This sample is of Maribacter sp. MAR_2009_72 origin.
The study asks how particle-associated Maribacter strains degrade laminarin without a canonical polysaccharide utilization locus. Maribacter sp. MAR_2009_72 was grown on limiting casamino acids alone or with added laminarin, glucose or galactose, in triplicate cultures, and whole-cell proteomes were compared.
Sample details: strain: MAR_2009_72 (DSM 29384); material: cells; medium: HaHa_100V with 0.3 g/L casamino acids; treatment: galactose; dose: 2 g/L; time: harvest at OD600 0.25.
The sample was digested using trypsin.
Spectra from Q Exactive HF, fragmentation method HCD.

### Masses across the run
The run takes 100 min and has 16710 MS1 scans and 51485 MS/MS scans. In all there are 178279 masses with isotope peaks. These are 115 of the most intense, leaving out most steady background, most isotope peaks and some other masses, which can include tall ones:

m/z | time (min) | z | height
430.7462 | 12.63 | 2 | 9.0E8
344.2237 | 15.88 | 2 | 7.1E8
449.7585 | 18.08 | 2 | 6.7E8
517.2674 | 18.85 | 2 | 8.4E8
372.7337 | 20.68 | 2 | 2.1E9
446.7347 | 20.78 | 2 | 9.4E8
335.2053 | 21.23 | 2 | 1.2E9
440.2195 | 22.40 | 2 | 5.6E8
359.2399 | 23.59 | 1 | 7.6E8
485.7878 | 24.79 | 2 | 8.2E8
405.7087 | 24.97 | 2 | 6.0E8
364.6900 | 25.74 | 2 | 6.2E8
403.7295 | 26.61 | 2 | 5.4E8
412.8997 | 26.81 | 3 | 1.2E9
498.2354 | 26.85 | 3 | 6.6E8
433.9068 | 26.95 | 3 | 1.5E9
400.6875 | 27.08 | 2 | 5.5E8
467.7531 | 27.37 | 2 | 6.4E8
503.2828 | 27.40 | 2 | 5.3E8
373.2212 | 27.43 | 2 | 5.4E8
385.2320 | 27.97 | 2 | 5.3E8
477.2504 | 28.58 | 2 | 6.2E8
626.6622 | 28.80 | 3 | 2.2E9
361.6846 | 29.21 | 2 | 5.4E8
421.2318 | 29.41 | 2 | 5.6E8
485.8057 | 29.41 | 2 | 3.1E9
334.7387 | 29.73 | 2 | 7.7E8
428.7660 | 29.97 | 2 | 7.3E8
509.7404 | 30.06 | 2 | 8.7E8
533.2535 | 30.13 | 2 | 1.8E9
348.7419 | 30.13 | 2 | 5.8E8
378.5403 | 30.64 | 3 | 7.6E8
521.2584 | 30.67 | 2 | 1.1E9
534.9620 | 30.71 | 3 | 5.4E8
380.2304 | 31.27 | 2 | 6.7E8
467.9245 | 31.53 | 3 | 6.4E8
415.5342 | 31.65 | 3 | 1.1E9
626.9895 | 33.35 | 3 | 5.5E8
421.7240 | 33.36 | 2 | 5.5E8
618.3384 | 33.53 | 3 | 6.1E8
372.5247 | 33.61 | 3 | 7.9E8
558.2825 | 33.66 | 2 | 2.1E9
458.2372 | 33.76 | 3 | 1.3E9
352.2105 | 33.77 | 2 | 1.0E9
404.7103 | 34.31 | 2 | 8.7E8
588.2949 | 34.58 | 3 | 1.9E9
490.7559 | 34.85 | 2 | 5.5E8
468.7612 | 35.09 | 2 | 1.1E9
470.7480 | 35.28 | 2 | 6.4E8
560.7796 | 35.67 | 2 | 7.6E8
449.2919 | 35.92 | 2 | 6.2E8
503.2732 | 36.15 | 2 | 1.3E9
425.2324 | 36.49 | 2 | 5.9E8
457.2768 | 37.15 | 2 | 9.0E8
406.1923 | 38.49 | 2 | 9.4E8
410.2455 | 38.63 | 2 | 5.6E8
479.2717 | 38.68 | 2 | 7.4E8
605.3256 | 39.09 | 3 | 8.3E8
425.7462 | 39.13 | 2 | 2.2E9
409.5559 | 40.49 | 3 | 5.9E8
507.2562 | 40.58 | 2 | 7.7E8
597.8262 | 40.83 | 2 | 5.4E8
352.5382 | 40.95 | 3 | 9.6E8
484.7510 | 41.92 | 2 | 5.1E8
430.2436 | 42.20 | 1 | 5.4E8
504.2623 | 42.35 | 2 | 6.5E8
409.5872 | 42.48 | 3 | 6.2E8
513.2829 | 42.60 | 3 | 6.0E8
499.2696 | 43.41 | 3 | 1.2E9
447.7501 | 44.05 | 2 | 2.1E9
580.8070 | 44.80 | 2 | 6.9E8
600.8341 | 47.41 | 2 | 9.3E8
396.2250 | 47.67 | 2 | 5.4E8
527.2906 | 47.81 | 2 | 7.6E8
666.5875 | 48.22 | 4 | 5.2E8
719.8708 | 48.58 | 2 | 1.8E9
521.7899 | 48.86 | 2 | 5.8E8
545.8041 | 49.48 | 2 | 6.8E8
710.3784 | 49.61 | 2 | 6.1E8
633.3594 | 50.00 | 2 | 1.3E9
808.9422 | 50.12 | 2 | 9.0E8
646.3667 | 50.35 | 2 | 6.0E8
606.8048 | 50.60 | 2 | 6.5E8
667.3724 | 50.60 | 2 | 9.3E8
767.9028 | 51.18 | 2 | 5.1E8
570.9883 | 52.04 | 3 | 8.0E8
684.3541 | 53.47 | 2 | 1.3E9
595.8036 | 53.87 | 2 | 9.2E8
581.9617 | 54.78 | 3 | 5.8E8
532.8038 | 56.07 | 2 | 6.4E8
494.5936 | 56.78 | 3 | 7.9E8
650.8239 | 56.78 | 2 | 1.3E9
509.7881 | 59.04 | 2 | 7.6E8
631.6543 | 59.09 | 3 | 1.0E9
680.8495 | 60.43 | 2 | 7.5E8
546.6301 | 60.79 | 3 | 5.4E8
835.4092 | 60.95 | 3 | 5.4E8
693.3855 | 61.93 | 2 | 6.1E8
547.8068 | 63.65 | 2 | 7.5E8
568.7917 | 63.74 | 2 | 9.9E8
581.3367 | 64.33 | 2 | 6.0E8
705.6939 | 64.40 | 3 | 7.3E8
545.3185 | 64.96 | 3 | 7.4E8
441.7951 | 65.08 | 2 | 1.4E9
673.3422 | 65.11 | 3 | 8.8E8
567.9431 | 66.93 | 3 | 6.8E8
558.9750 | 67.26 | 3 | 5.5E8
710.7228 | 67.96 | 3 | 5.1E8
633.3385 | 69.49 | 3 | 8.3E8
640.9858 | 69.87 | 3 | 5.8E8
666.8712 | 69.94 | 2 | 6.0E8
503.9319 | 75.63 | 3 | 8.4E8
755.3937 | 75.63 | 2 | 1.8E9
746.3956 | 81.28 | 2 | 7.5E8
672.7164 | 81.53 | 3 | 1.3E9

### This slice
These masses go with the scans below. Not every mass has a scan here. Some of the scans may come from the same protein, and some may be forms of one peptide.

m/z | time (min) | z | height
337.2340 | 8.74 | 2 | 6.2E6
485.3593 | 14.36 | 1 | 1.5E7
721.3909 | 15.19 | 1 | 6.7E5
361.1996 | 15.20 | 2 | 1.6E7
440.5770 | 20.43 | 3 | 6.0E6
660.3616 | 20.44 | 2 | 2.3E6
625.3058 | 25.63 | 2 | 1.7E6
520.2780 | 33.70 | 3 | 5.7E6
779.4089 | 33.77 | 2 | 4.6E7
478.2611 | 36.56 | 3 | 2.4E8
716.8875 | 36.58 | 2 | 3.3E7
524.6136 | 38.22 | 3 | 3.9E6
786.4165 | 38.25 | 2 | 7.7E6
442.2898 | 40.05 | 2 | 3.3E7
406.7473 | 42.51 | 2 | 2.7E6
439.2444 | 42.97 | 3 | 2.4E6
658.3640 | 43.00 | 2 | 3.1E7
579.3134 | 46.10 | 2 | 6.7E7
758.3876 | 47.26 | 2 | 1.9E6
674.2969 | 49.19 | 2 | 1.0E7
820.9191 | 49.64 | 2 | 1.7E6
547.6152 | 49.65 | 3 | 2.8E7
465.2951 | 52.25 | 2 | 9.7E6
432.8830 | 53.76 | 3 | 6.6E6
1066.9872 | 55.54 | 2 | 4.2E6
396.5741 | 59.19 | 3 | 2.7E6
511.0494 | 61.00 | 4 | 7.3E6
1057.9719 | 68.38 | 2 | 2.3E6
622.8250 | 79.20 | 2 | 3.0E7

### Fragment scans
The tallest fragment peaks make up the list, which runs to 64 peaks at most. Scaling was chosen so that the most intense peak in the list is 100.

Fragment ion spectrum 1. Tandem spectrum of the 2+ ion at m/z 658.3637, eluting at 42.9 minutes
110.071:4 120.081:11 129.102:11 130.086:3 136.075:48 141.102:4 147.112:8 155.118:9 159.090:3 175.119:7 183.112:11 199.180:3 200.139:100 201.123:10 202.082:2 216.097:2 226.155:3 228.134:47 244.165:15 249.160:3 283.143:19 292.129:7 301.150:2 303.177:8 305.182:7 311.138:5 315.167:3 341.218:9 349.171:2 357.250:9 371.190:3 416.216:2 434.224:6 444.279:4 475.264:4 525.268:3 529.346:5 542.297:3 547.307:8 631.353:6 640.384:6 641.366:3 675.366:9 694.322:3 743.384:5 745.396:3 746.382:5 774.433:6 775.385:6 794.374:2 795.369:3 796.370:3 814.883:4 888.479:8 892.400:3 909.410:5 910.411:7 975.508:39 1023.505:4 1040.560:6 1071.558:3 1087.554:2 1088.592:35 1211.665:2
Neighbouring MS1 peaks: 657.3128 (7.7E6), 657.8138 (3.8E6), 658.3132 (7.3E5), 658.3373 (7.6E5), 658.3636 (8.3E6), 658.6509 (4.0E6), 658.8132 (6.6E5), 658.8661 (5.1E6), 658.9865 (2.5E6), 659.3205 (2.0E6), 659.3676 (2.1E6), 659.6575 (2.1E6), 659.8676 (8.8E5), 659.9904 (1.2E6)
Shortlist: {"NIISNVQLESAK": 0.99}
Explained peaks:
200.139 → a2
228.134 → b2
975.508 → y9
1088.592 → y10
129.102 → y1-H2O
201.123 → y2-NH3
341.218 → b3
675.366 → y6
147.112 → y1
888.479 → y8
547.307 → y5
305.182 → y3
434.224 → y4
774.433 → y7
542.297 → b5
525.268 → b5-NH3
641.366 → b6
315.167 → int ISN
130.086 → y1-NH3
1071.558 → y10-NH3
371.190 → int QLE
202.082 → int SN
416.216 → y4-H2O
301.150 → int SNV

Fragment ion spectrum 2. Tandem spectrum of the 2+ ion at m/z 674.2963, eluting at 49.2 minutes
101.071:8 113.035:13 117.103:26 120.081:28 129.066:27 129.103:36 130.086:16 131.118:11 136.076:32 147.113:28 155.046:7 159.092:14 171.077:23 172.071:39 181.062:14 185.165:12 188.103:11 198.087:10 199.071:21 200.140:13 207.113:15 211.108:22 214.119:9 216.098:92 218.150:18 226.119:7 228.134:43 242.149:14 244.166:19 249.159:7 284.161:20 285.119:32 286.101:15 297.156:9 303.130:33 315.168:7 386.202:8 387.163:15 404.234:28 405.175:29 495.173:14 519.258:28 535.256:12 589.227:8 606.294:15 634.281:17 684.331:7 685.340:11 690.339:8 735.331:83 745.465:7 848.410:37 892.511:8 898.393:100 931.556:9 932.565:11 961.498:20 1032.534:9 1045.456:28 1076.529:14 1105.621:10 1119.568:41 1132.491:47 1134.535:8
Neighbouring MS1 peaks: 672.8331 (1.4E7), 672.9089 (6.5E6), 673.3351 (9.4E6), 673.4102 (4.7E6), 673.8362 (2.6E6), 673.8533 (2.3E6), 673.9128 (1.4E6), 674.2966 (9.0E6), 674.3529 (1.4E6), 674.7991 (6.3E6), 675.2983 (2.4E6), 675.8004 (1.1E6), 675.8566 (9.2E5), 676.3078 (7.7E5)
Shortlist: {"TNSFYTDDWAK": 0.99}
Explained peaks:
898.393 → y7
216.098 → b2
735.331 → y6
1132.491 → y9
129.103 → y1-H2O
303.130 → b3
285.119 → b3-H2O
136.076 → imm(Y)
519.258 → y4
120.081 → imm(F)
1045.456 → y8
404.234 → y3
147.113 → y1
199.071 → b2-NH3
218.150 → y2
634.281 → y5
130.086 → y1-NH3
286.101 → b3-NH3
159.092 → imm(W)
495.173 → int YTDD
200.140 → y2-H2O
188.103 → a2
198.087 → b2-H2O
Another precursor seems to contribute: VQSALLEAMQEK (2+), giving b2 228.134, b3 315.168, b4 386.202, y4 535.256, y5 606.294, y8 961.498, y9 1032.534, y10 1119.568

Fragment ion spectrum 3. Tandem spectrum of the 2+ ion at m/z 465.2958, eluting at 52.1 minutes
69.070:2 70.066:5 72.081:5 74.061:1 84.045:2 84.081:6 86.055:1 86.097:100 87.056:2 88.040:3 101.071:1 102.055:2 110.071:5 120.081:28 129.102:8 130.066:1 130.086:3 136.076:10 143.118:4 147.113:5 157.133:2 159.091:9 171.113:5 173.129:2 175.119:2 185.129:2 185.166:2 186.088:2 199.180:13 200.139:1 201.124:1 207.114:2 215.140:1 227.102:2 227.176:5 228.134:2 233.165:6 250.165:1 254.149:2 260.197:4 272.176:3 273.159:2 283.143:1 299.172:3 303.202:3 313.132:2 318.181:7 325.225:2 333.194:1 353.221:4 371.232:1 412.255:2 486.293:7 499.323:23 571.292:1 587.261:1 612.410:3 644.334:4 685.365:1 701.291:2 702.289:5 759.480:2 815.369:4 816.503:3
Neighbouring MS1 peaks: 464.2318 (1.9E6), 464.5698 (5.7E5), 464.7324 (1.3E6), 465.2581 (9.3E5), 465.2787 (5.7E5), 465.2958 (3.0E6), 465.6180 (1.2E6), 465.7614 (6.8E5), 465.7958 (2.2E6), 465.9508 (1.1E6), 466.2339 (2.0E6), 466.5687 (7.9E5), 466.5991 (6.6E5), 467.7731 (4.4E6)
Shortlist: {"LGFIPVGVK": 0.99}
Explained peaks:
86.097 → imm(L/I)
120.081 → imm(F)
499.323 → y5
129.102 → y1-H2O
318.181 → b3
84.081 → imm(K-NH3)
72.081 → imm(V)
147.113 → y1
171.113 → b2
70.066 → imm(P)
353.221 → int PVGV
143.118 → a2
303.202 → y3
130.086 → y1-NH3
612.410 → y6
816.503 → y8
759.480 → y7
254.149 → int PVG
250.165 → y5++

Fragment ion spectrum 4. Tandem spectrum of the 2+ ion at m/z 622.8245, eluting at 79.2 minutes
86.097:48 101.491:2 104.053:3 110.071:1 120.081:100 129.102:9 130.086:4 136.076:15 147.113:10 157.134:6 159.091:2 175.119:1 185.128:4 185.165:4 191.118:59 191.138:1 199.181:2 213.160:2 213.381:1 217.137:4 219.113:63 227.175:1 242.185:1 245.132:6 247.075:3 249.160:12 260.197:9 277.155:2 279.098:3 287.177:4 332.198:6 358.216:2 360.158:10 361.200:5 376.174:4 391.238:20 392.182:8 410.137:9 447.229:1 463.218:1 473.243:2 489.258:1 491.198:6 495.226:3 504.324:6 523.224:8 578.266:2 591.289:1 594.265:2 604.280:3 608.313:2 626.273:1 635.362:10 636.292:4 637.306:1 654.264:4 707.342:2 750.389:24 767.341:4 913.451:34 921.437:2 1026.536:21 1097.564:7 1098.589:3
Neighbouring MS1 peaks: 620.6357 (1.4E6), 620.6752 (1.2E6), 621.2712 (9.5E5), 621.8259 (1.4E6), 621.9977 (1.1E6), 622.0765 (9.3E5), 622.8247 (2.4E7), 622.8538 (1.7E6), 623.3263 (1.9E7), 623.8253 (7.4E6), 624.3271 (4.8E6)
Shortlist: {"FALYDMIMLK": 0.99}
Protein: nicotinate-nucleotide diphosphorylase (carboxylating) (SAMN05192545_1102, A0ABY0U934, Maribacter dokdonensis)
Explained peaks:
120.081 → imm(F)
219.113 → b2
191.118 → a2
86.097 → imm(L/I)
913.451 → y7
750.389 → y6
1026.536 → y8
391.238 → y3
136.076 → imm(Y)
249.160 → int LY-CO
147.113 → y1
360.158 → int DMI
635.362 → y5
129.102 → y1-H2O
410.137 → int YDM
260.197 → y2
523.224 → int LYDM
392.182 → int LYD
1097.564 → y9
157.134 → int AL-CO
332.198 → b3
504.324 → y4
491.198 → int DMIM
245.132 → int MI
185.128 → int AL
217.137 → int MI-CO
130.086 → y1-NH3
376.174 → int MIM
104.053 → imm(M)
279.098 → int YD
247.075 → int DM
277.155 → int LY
358.216 → int IML
489.258 → int MIML
463.218 → int ALYD
242.185 → y2-H2O

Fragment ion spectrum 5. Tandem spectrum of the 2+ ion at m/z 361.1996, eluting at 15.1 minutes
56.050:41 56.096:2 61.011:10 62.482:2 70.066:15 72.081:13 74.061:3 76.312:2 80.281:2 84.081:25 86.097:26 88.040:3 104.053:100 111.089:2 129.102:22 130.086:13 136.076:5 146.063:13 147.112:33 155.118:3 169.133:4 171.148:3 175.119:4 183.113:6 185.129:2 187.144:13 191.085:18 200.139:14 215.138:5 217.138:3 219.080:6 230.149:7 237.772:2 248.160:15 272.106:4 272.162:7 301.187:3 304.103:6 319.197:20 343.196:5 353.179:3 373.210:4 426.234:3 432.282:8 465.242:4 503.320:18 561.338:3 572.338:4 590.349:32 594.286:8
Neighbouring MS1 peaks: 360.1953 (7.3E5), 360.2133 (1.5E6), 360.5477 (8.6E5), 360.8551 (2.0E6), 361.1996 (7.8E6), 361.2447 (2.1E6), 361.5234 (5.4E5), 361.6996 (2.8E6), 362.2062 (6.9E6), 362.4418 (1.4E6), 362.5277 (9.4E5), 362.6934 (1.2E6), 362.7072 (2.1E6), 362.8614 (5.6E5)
Shortlist: {"MSAIATK": 0.99}
Protein: nicotinate-nucleotide diphosphorylase (carboxylating) (SAMN05192545_1102, A0ABY0U934, Maribacter dokdonensis)
Explained peaks:
104.053 → imm(M)
147.112 → y1
590.349 → y6
86.097 → imm(L/I)
84.081 → imm(K-NH3)
129.102 → y1-H2O
319.197 → y3
503.320 → y5
191.085 → a2
248.160 → y2
130.086 → y1-NH3
432.282 → y4
272.162 → int SAI
230.149 → y2-H2O
219.080 → b2
343.196 → int SAIA
572.338 → y6-H2O
272.106 → b3-H2O
74.061 → imm(T)
301.187 → y3-H2O
185.129 → int AI

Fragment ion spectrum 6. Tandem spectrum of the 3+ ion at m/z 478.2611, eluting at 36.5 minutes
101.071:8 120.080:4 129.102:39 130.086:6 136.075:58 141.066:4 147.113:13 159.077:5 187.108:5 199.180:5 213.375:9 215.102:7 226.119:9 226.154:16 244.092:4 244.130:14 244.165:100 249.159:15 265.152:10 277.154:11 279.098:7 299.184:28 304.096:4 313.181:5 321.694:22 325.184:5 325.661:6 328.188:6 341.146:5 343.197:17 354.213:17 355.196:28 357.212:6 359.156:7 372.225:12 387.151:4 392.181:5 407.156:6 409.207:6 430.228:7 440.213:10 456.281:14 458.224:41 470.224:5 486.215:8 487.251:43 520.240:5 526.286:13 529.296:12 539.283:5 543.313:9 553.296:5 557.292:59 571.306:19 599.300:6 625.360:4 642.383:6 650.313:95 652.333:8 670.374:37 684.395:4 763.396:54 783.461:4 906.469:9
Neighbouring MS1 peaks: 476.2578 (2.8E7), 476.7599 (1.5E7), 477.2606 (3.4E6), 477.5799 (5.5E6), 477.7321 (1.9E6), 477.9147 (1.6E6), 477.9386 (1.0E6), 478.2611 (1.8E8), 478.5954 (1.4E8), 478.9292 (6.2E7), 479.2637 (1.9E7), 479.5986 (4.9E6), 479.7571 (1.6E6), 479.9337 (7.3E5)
Shortlist: {"VDKDVILYDQPK": 0.90}
Explained peaks:
244.165 → y2
650.313 → y5
557.292 → b5
136.075 → imm(Y)
763.396 → y6
487.251 → y4
458.224 → b4
129.102 → y1-H2O
670.374 → b6
355.196 → y3-NH3
343.197 → b3
354.213 → y3-H2O
226.154 → y2-H2O
249.159 → int LY-CO
244.130 → y4++
456.281 → int KDVI
147.113 → y1
529.296 → a5
372.225 → y3
277.154 → int LY
440.213 → b4-H2O
226.119 → int QP
101.071 → imm(Q)
215.102 → b2
359.156 → int DKD
430.228 → y7-NH3++
279.098 → int YD
642.383 → a6
407.156 → int YDQ
328.188 → int DVI
325.661 → y5++
130.086 → y1-NH3
325.184 → b3-H2O
392.181 → int LYD
470.224 → y4-NH3
187.108 → a2
539.283 → b5-H2O
341.146 → int DQP
520.240 → int LYDQ
783.461 → b7
244.092 → int DQ

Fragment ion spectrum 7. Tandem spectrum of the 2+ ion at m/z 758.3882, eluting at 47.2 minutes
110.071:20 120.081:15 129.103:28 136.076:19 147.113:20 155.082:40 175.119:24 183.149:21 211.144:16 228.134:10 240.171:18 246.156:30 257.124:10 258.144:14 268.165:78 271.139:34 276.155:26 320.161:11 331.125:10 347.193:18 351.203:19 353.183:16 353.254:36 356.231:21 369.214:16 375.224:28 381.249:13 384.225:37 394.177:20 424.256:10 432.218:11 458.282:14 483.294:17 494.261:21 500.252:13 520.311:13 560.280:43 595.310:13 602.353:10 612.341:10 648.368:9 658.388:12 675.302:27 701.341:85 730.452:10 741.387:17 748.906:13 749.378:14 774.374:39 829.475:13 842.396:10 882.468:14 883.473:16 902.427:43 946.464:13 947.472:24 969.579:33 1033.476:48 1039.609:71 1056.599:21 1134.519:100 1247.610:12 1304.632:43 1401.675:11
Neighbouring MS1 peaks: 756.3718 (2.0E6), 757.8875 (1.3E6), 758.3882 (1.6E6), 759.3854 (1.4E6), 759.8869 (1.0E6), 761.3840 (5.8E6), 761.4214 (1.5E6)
Shortlist: {"IPGITMQVDQGEAR as its M+1 isotope": 0.99}
Explained peaks:
1134.519 → y10
701.341 → y13++
268.165 → b3
1033.476 → y9
560.280 → y5
902.427 → y8
1304.632 → y12
155.082 → int PG
774.374 → y7
353.254 → a4
246.156 → y2
675.302 → y6
175.119 → y1
183.149 → a2
240.171 → a3
741.387 → b7
369.214 → int PGIT
211.144 → b2
749.378 → prec-NH3++
500.252 → int PGITM
381.249 → b4
1247.610 → y11
432.218 → y4
1401.675 → y13
228.134 → int QV

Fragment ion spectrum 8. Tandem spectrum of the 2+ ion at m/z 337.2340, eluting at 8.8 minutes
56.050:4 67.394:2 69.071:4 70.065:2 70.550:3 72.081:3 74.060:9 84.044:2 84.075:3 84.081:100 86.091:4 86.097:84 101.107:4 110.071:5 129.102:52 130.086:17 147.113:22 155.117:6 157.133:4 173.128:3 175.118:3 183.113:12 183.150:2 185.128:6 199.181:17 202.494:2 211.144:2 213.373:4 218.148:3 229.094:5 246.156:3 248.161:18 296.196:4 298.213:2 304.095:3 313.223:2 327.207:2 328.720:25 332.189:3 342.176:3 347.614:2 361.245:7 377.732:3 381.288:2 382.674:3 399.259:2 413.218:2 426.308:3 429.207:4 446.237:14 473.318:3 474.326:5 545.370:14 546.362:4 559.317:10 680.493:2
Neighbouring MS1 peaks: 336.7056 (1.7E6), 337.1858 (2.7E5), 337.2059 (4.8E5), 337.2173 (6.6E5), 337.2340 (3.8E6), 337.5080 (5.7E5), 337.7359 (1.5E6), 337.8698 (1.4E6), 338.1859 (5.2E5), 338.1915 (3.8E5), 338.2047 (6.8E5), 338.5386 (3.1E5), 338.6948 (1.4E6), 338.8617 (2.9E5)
Shortlist: no reliable match

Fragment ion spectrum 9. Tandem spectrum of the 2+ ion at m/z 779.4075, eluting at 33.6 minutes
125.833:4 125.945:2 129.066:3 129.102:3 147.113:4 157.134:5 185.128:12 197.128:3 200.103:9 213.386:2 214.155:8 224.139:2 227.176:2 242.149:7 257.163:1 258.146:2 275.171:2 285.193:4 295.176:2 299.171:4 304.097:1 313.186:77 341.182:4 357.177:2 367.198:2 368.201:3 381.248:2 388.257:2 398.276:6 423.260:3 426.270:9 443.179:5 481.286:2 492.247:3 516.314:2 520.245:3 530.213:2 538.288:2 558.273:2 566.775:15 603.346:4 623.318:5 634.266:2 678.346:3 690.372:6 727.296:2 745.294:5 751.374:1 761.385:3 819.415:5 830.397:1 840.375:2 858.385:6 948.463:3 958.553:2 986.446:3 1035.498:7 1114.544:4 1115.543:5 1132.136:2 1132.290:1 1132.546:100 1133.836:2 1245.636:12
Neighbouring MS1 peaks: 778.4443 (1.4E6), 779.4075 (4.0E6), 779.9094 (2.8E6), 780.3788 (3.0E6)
Shortlist: {"IAQLPSEESSQIQK": 0.99}
Explained peaks:
1132.546 → y10
313.186 → b3
566.775 → y10++
185.128 → b2
1245.636 → y11
200.103 → int AQ
426.270 → b4
214.155 → int QL-CO
1035.498 → y9
242.149 → int QL
398.276 → a4
690.372 → y6
443.179 → int PSEE
157.134 → a2
819.415 → y7
623.318 → y11++
1115.543 → y10-H2O iso1
285.193 → a3
1114.544 → y10-H2O
147.113 → y1
603.346 → y5
948.463 → y8
678.346 → y12-H2O++
129.102 → y1-H2O
258.146 → y2-NH3
275.171 → y2
516.314 → y4
388.257 → y3
295.176 → b3-H2O
257.163 → y2-H2O

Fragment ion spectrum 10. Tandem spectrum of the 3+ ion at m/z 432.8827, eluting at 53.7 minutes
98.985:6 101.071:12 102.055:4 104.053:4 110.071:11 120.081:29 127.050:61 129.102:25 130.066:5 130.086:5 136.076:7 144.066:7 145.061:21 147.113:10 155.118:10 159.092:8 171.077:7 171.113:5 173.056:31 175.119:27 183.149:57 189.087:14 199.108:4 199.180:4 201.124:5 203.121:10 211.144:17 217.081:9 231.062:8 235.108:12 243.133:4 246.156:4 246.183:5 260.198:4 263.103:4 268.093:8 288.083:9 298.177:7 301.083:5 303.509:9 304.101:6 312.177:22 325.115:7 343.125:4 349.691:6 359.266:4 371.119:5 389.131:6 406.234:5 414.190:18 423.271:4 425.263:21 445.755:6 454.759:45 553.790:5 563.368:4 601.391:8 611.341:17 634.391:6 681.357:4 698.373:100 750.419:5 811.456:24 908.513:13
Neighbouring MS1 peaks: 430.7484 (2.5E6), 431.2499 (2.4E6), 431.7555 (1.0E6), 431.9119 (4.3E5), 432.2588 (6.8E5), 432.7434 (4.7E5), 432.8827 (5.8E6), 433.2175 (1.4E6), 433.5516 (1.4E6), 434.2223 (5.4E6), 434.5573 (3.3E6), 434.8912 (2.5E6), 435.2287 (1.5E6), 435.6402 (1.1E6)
Shortlist: {"GDDTPISWLHR": 0.99}
Explained peaks:
698.373 → y5
183.149 → int PI-CO
454.759 → y7++
173.056 → b2
175.119 → y1
811.456 → y6
312.177 → y2
145.061 → a2
425.263 → y3
211.144 → int PI
611.341 → y4
189.087 → int DT-CO
908.513 → y7
110.071 → imm(H)
288.083 → b3
217.081 → int DT
159.092 → imm(W)
231.062 → int DD
298.177 → int PIS
349.691 → y5++
445.755 → y7-H2O++
389.131 → b4
201.124 → int IS
553.790 → y9-H2O++
406.234 → y6++
171.113 → int TP-CO
371.119 → b4-H2O
199.108 → int TP

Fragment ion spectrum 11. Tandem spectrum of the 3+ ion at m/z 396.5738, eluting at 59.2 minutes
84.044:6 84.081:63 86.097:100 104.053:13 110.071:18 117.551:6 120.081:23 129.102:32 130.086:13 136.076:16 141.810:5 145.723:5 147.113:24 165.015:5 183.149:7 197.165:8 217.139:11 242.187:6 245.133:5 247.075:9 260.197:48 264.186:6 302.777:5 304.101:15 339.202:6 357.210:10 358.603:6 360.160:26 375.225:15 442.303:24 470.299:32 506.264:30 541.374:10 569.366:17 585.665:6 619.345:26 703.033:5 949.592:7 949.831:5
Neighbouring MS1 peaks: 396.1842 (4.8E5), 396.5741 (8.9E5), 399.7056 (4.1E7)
Shortlist: {"KIDLVLMDLK": 0.99}
Explained peaks:
86.097 → imm(L/I)
84.081 → imm(K-NH3)
260.197 → y2
470.299 → b4
129.102 → y1-H2O
506.264 → y4
619.345 → y5
360.160 → int LMD
442.303 → a4
147.113 → y1
569.366 → b5
375.225 → y3
130.086 → y1-NH3
104.053 → imm(M)
217.139 → int LM-CO
541.374 → a5
357.210 → b3
247.075 → int MD
242.187 → b2
339.202 → b3-H2O
245.133 → int LM

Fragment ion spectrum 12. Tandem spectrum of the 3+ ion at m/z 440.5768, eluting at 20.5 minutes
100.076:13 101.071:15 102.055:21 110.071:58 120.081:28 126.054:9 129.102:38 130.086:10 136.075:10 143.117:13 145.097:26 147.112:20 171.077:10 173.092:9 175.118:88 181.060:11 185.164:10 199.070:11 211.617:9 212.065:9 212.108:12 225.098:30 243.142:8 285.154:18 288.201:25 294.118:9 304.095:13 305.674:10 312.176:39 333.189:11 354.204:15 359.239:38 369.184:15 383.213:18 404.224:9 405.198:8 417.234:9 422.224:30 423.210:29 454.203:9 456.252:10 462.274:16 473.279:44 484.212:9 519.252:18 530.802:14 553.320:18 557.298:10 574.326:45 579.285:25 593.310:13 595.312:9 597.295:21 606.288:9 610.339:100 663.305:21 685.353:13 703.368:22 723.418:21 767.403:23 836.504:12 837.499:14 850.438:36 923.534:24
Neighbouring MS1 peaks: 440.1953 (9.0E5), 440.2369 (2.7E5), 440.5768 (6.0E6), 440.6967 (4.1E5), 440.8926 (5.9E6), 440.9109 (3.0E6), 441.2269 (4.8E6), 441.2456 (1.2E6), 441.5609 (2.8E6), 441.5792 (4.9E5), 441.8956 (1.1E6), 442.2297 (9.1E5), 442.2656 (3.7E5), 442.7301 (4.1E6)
Shortlist: {"ATSHSLLGLQHR": 0.99}
Explained peaks:
610.339 → y5
175.118 → y1
110.071 → imm(H)
312.176 → y2
225.098 → int SH
422.224 → y3-H2O
423.210 → y3-NH3
145.097 → a2
579.285 → b6-H2O
923.534 → y8
767.403 → b8
597.295 → b6
723.418 → y6
553.320 → y4
383.213 → y10+++
462.274 → y8++
354.204 → y9+++
101.071 → imm(Q)
530.802 → y9++
593.310 → y5-NH3
212.108 → y3-NH3++
836.504 → y7
305.674 → y5++
173.092 → b2
484.212 → b5
Another precursor seems to contribute: NNNKFETNAIR (3+), giving y2 288.201, y3 359.239, y4 473.279, y5 574.326, y6 703.368, y7 850.438

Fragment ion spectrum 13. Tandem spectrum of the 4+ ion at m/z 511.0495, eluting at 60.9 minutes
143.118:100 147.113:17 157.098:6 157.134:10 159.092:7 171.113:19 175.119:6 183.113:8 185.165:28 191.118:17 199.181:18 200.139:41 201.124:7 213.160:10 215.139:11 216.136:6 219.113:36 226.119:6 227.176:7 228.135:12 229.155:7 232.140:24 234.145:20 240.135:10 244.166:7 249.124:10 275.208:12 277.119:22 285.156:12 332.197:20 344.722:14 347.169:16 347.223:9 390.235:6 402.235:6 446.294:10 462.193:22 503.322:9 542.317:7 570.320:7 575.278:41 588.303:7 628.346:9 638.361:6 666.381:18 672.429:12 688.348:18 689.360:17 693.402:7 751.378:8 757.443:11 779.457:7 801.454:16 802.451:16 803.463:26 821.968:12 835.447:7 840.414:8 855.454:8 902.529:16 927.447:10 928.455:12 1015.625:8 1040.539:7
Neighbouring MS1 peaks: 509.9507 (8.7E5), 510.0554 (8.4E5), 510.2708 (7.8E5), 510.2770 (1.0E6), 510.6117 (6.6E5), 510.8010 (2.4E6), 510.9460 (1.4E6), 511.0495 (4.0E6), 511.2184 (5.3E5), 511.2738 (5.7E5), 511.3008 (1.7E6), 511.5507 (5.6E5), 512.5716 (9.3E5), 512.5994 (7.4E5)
Shortlist: {"GINIEKLQELVDNKVISK as its M+1 isotope": 0.99}
Explained peaks:
143.118 → a2
803.463 → y7
234.145 → y2
171.113 → b2
147.113 → y1
902.529 → y8
344.722 → y6++
285.156 → b3
821.968 → y14++
757.443 → y13++
215.139 → y4-NH3++
446.294 → y4
347.223 → y3
628.346 → y11-NH3++
1015.625 → y9
693.402 → y12++
638.361 → b6-NH3
216.136 → y2-H2O
402.235 → y7++

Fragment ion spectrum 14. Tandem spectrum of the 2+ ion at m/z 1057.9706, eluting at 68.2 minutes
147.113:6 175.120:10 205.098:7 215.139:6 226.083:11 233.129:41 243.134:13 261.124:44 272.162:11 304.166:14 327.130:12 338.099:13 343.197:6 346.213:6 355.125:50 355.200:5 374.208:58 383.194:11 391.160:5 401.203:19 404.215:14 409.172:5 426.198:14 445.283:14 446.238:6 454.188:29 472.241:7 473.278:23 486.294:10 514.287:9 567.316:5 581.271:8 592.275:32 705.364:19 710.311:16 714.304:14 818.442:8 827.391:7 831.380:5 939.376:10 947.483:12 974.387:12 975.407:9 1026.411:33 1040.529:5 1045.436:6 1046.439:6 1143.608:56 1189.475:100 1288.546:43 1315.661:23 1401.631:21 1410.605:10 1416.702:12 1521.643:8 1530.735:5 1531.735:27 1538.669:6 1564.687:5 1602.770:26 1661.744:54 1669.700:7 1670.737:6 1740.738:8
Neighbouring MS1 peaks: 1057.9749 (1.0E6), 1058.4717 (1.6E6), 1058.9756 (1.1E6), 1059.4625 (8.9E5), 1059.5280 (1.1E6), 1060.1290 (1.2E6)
Shortlist: {"[Gln->pyro-Glu]-QNEVPYLVYSNDEYNER": 0.99}
Explained peaks:
1189.475 → y9
374.208 → int PYL
1661.744 → y13
355.125 → b3
261.124 → int PY
1288.546 → y10
233.129 → int PY-CO
1026.411 → y8
454.188 → b4
473.278 → int VPYL
1401.631 → y11
710.311 → y5
714.304 → b6
426.198 → a4
304.166 → y2
338.099 → b3-NH3
327.130 → a3
226.083 → b2
939.376 → y7
175.120 → y1
581.271 → y4
827.391 → b7
831.380 → y13++
1564.687 → y12

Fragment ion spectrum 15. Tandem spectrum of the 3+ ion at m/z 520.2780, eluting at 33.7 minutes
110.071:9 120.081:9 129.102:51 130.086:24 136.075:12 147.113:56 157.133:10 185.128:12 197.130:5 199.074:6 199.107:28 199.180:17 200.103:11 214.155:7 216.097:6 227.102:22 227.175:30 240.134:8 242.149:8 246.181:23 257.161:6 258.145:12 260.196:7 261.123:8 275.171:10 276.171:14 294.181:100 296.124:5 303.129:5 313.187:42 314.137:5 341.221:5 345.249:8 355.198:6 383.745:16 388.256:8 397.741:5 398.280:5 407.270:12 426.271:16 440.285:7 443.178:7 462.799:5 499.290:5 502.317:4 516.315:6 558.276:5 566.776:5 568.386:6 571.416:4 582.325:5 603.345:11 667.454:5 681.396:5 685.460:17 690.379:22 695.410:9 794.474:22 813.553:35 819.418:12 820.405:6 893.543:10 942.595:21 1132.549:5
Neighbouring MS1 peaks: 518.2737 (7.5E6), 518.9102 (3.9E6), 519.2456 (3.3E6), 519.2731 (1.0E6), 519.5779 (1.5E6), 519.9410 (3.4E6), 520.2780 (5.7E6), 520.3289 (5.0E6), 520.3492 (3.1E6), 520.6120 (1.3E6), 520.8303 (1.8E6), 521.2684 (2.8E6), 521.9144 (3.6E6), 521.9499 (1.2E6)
Shortlist: {"IAQLPSEESSQIQK as its M+1 isotope": 0.99}
Explained peaks:
147.113 → y1
129.102 → y1-H2O
313.187 → b3
130.086 → y1-NH3
690.379 → y6
426.271 → b4
185.128 → b2
819.418 → y7
258.145 → y2-NH3
603.345 → y5
275.171 → y2
157.133 → a2
388.256 → y3
443.178 → int PSEE
516.315 → y4
257.161 → y2-H2O
314.137 → int PSE
296.124 → int PSE-H2O
1132.549 → y10
566.776 → y10++
303.129 → int SSQ
499.290 → y4-NH3

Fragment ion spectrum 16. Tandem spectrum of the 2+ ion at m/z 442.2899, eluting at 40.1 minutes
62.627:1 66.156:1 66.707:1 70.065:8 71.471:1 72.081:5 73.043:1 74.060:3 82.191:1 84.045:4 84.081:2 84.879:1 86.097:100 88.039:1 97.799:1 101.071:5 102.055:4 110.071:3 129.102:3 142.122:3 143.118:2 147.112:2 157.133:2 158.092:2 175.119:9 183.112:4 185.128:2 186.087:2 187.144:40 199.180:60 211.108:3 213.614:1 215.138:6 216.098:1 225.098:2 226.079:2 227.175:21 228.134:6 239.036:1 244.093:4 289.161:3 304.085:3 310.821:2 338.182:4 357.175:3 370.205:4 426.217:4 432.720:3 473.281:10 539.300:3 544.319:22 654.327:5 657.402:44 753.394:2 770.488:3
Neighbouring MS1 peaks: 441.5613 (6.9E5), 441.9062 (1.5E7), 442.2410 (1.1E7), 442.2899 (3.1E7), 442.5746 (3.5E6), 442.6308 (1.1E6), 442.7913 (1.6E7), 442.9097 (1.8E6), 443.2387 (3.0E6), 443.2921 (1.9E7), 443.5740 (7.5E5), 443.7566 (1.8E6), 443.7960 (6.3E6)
Shortlist: {"LIIANAIR": 0.85, "another sequence or form": 0.15}
Protein: nicotinate-nucleotide diphosphorylase (carboxylating) (SAMN05192545_1102, A0ABY0U934, Maribacter dokdonensis)
Explained peaks:
86.097 → imm(L/I)
199.180 → a2
657.402 → y6
544.319 → y5
227.175 → b2
473.281 → y4
175.119 → y1
370.205 → int IANA
770.488 → y7
185.128 → int IA
157.133 → int IA-CO
158.092 → y1-NH3
186.087 → int AN
Another precursor seems to contribute: TILNEVDLHNR (3+), giving b2 215.138, y2 289.161, y3 426.217, y4 539.300, y5 654.327, y6 753.394

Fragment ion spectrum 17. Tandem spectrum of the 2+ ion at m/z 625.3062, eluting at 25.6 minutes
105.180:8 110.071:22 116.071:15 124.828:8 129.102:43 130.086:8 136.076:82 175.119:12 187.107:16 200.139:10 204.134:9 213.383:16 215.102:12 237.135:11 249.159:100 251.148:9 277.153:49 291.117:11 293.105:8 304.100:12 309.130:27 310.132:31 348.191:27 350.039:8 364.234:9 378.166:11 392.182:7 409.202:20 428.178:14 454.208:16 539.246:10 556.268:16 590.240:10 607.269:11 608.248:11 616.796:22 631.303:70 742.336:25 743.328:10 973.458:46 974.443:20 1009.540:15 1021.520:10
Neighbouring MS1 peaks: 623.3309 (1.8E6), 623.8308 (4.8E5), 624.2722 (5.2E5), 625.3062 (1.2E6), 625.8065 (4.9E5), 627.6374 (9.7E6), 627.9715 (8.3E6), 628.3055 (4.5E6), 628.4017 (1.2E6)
Shortlist: unknown

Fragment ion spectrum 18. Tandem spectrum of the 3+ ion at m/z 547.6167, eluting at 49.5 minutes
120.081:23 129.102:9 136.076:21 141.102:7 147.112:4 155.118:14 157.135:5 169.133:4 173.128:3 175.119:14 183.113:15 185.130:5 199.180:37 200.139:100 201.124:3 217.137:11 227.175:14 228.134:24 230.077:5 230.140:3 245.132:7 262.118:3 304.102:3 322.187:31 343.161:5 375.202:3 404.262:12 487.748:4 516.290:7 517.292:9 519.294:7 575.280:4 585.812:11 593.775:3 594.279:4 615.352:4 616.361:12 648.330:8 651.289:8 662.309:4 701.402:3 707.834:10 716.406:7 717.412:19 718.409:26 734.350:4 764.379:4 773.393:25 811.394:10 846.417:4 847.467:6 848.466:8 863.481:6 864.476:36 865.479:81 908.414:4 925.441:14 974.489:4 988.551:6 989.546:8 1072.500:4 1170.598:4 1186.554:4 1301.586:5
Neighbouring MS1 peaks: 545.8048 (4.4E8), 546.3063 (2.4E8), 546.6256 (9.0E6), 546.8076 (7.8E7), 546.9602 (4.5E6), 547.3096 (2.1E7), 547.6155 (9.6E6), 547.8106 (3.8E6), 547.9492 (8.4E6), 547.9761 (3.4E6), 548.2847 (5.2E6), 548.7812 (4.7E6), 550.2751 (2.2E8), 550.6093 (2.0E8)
Shortlist: {"ILIDNFNYEDTRK": 0.99}
Protein: nicotinate-nucleotide diphosphorylase (carboxylating) (SAMN05192545_1102, A0ABY0U934, Maribacter dokdonensis)
Explained peaks:
199.180 → a2
120.081 → imm(F)
136.076 → imm(Y)
227.175 → b2
925.441 → y7
404.262 → y3
811.394 → y6
707.834 → y11++
129.102 → y1-H2O
651.289 → y10++
648.330 → y5
519.294 → y4
716.406 → b6
1301.586 → y10
343.161 → int IDN
1072.500 → y8
764.379 → y12++
1186.554 → y9
908.414 → y7-NH3
147.112 → y1
594.279 → y9++ iso1
593.775 → y9++

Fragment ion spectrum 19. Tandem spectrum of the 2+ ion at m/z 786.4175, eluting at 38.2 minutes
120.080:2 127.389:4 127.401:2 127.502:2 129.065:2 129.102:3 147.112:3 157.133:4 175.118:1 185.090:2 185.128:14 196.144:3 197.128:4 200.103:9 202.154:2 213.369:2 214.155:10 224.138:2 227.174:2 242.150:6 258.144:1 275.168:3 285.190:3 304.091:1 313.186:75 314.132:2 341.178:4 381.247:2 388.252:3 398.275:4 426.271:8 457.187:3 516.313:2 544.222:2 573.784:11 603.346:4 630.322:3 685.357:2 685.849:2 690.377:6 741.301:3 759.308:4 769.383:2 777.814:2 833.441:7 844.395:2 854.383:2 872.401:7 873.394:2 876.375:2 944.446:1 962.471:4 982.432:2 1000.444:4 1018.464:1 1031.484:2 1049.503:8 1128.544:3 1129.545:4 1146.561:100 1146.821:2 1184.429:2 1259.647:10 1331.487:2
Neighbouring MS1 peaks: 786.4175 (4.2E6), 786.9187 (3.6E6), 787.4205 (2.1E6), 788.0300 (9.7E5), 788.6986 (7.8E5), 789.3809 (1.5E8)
Relative to scan 9, this peptide measures about 14.02 Da heavier. The peaks in common include scan 9's b3, b4, y1, y2, y3, y4, y5 and y6. Moved by the same mass, divided by the ion's charge: scan 9's y7 to 833.441, y8 to 962.471, y9 to 1049.503, y10 to 1146.561, y10++ to 573.784.
Shortlist: {"IAQLPSEE[Methyl]SSQIQK": 0.85, "IAQLPSE[Methyl]ESSQIQK": 0.05}
These differ only in where the modification sits.
Explained peaks (best match):
1146.561 → y10
313.186 → b3
185.128 → b2
573.784 → y10++
1259.647 → y11
214.155 → int QL-CO
200.103 → int AQ
426.271 → b4
1049.503 → y9
833.441 → y7
242.150 → int QL
690.377 → y6
962.471 → y8
1129.545 → y10-NH3
157.133 → a2
398.275 → a4
603.346 → y5
630.322 → y11++
1128.544 → y10-H2O
129.102 → y1-H2O
147.112 → y1
285.190 → a3
388.252 → y3
275.168 → y2
516.313 → y4
544.222 → int PSEE[Methyl]S
185.090 → int PS
685.357 → y12-H2O++
685.849 → y12-NH3++
314.132 → int PSE
258.144 → y2-NH3

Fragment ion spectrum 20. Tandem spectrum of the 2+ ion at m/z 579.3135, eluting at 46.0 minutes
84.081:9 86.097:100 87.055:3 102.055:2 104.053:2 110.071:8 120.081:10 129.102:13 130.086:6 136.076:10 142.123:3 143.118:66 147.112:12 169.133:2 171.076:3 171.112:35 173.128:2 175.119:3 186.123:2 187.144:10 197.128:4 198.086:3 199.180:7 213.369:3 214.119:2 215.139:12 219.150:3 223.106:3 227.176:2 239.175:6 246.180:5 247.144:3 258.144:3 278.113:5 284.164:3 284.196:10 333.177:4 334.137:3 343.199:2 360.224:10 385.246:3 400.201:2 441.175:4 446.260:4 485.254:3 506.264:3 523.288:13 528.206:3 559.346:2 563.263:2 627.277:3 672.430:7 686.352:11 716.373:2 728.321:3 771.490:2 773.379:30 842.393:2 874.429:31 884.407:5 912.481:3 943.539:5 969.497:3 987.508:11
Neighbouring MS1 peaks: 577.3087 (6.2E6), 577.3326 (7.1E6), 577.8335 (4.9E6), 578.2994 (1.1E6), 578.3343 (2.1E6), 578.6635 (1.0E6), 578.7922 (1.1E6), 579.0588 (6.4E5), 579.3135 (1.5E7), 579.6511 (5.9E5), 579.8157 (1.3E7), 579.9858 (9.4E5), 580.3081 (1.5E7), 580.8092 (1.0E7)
Shortlist: {"GILTSYYNVK": 0.99}
Protein: RND family efflux transporter, MFP subunit (SAMN05192540_0613, A0A1H4JWF5, Maribacter dokdonensis)
Explained peaks:
86.097 → imm(L/I)
143.118 → a2
171.112 → b2
874.429 → y7
773.379 → y6
523.288 → y4
129.102 → y1-H2O
215.139 → int LT
147.112 → y1
987.508 → y8
686.352 → y5
187.144 → int LT-CO
284.196 → b3
136.076 → imm(Y)
360.224 → y3
84.081 → imm(K-NH3)
199.180 → int IL-CO
130.086 → y1-NH3
278.113 → int YN
246.180 → y2
197.128 → int LT-H2O
441.175 → int YYN
485.254 → y8-H2O++
969.497 → y8-H2O
87.055 → imm(N)
528.206 → int SYYN
385.246 → b4
506.264 → y4-NH3
186.123 → int NV-CO
227.176 → int IL
343.199 → y3-NH3
214.119 → int NV

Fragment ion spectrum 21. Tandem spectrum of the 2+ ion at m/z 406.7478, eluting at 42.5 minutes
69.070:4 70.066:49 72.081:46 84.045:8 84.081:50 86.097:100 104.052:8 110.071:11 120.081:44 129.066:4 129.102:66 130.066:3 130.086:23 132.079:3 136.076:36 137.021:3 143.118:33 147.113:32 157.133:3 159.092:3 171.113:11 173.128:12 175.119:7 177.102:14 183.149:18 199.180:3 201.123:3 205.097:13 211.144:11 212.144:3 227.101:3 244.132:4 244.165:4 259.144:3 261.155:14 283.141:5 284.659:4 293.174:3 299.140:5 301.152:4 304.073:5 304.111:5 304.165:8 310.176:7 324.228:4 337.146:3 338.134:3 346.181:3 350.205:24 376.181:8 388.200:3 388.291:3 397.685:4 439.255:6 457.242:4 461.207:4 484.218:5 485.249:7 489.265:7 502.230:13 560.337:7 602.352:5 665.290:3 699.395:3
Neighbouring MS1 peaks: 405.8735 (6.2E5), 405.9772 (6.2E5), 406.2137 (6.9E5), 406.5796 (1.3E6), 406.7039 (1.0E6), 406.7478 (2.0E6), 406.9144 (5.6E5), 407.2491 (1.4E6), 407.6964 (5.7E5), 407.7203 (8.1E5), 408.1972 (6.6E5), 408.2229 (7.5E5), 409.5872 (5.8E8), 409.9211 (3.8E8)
Shortlist: unknown

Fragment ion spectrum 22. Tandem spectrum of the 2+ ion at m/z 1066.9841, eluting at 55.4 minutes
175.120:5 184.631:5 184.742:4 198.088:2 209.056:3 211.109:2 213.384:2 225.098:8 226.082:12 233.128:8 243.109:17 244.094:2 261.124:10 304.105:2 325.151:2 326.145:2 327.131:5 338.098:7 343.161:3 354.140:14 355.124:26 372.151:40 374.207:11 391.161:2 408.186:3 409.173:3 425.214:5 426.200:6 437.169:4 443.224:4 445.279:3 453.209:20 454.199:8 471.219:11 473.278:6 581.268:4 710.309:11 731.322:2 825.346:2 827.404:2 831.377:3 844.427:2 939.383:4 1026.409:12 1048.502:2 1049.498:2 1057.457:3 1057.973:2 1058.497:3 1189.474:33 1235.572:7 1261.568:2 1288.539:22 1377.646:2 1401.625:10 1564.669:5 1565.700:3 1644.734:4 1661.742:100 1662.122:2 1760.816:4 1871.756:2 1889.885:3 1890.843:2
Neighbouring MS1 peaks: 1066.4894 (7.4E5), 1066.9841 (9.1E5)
Shortlist: {"QNEVPYLVYSNDEYNER as its M+1 isotope": 0.99}
Explained peaks:
1661.742 → y13
372.151 → b3
1189.474 → y9
355.124 → b3-NH3
1288.539 → y10
453.209 → b4-H2O
243.109 → b2
354.140 → b3-H2O
226.082 → b2-NH3
1026.409 → y8
374.207 → int PYL
471.219 → b4
710.309 → y5
1401.625 → y11
261.124 → int PY
225.098 → b2-H2O
454.199 → b4-NH3
233.128 → int PY-CO
473.278 → int VPYL
175.120 → y1
1564.669 → y12
581.268 → y4
1644.734 → y13-NH3
443.224 → a4
939.383 → y7
1760.816 → y14
831.377 → y13++
343.161 → int NEV
1057.973 → prec-NH3++
844.427 → b7
825.346 → y6
325.151 → int NEV-H2O
244.094 → int NE
827.404 → b7-NH3

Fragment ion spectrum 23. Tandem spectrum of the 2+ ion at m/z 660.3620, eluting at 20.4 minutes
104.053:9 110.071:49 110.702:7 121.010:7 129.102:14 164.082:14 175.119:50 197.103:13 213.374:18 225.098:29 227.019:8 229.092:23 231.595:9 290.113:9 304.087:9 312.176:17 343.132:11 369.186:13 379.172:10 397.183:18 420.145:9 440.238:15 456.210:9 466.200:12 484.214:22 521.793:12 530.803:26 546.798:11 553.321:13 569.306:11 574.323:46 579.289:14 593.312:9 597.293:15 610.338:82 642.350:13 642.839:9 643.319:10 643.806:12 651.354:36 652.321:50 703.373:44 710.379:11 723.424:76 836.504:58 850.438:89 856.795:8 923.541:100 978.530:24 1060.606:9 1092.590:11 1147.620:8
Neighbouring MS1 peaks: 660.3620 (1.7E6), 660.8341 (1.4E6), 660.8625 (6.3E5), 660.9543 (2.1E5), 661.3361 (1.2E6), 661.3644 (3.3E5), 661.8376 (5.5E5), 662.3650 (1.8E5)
Same neutral mass as scan 12, at another charge and at about the same time. The peaks in common include scan 12's y1, y2, y4, y5, y6, y7, y8 and y9++.
Shortlist: {"ATSHSLLGLQHR": 0.99}
Explained peaks:
923.541 → y8
610.338 → y5
723.424 → y6
836.504 → y7
175.119 → y1
110.071 → imm(H)
574.323 → y10++
651.354 → prec-H2O++
225.098 → int SH
530.803 → y9++
484.214 → b5
397.183 → b4
312.176 → y2
597.293 → b6
440.238 → y3
579.289 → b6-H2O
369.186 → a4
553.321 → y4
197.103 → int SH-CO
521.793 → y9-H2O++
466.200 → b5-H2O
569.306 → a6
710.379 → b7
379.172 → b4-H2O
593.312 → y5-NH3
1060.606 → y9
1147.620 → y10

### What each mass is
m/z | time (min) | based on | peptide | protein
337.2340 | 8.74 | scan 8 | unlabelled | -
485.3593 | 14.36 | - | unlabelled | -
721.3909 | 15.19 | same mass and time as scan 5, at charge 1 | MSAIATK | nicotinate-nucleotide diphosphorylase (carboxylating) (A0ABY0U934)
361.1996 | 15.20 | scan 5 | MSAIATK | nicotinate-nucleotide diphosphorylase (carboxylating) (A0ABY0U934)
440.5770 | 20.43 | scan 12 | ATSHSLLGLQHR | -
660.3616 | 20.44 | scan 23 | ATSHSLLGLQHR | -
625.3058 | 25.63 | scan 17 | unlabelled | -
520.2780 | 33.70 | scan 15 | IAQLPSEESSQIQK as its M+1 isotope | -
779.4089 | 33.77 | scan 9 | IAQLPSEESSQIQK | -
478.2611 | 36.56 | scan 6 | VDKDVILYDQPK | -
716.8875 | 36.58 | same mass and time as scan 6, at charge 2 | VDKDVILYDQPK | -
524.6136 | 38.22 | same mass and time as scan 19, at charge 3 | IAQLPSEE[Methyl]SSQIQK (site uncertain) | -
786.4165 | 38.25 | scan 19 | IAQLPSEE[Methyl]SSQIQK (site uncertain) | -
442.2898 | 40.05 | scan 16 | LIIANAIR | nicotinate-nucleotide diphosphorylase (carboxylating) (A0ABY0U934)
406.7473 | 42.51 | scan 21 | unlabelled | -
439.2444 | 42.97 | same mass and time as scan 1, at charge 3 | NIISNVQLESAK | -
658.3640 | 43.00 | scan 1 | NIISNVQLESAK | -
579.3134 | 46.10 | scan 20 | GILTSYYNVK | RND family efflux transporter, MFP subunit (A0A1H4JWF5)
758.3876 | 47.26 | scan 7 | IPGITMQVDQGEAR as its M+1 isotope | -
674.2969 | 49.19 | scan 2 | TNSFYTDDWAK | -
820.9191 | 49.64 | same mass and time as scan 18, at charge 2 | ILIDNFNYEDTRK | nicotinate-nucleotide diphosphorylase (carboxylating) (A0ABY0U934)
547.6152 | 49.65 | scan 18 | ILIDNFNYEDTRK | nicotinate-nucleotide diphosphorylase (carboxylating) (A0ABY0U934)
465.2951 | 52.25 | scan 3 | LGFIPVGVK | -
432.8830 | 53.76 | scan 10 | GDDTPISWLHR | -
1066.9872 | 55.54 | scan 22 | QNEVPYLVYSNDEYNER as its M+1 isotope | -
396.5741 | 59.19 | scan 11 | KIDLVLMDLK | -
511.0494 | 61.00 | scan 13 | GINIEKLQELVDNKVISK as its M+1 isotope | -
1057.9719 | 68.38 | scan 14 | [Gln->pyro-Glu]-QNEVPYLVYSNDEYNER | -
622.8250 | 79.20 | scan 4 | FALYDMIMLK | nicotinate-nucleotide diphosphorylase (carboxylating) (A0ABY0U934)

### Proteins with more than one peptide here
- Scans 4, 5, 16 and 18: 4 peptides of nicotinate-nucleotide diphosphorylase (carboxylating) (SAMN05192545_1102, A0ABY0U934, Maribacter dokdonensis). These scans cover residues 13-20, 111-117, 160-169 and 221-233 of its 285 residues.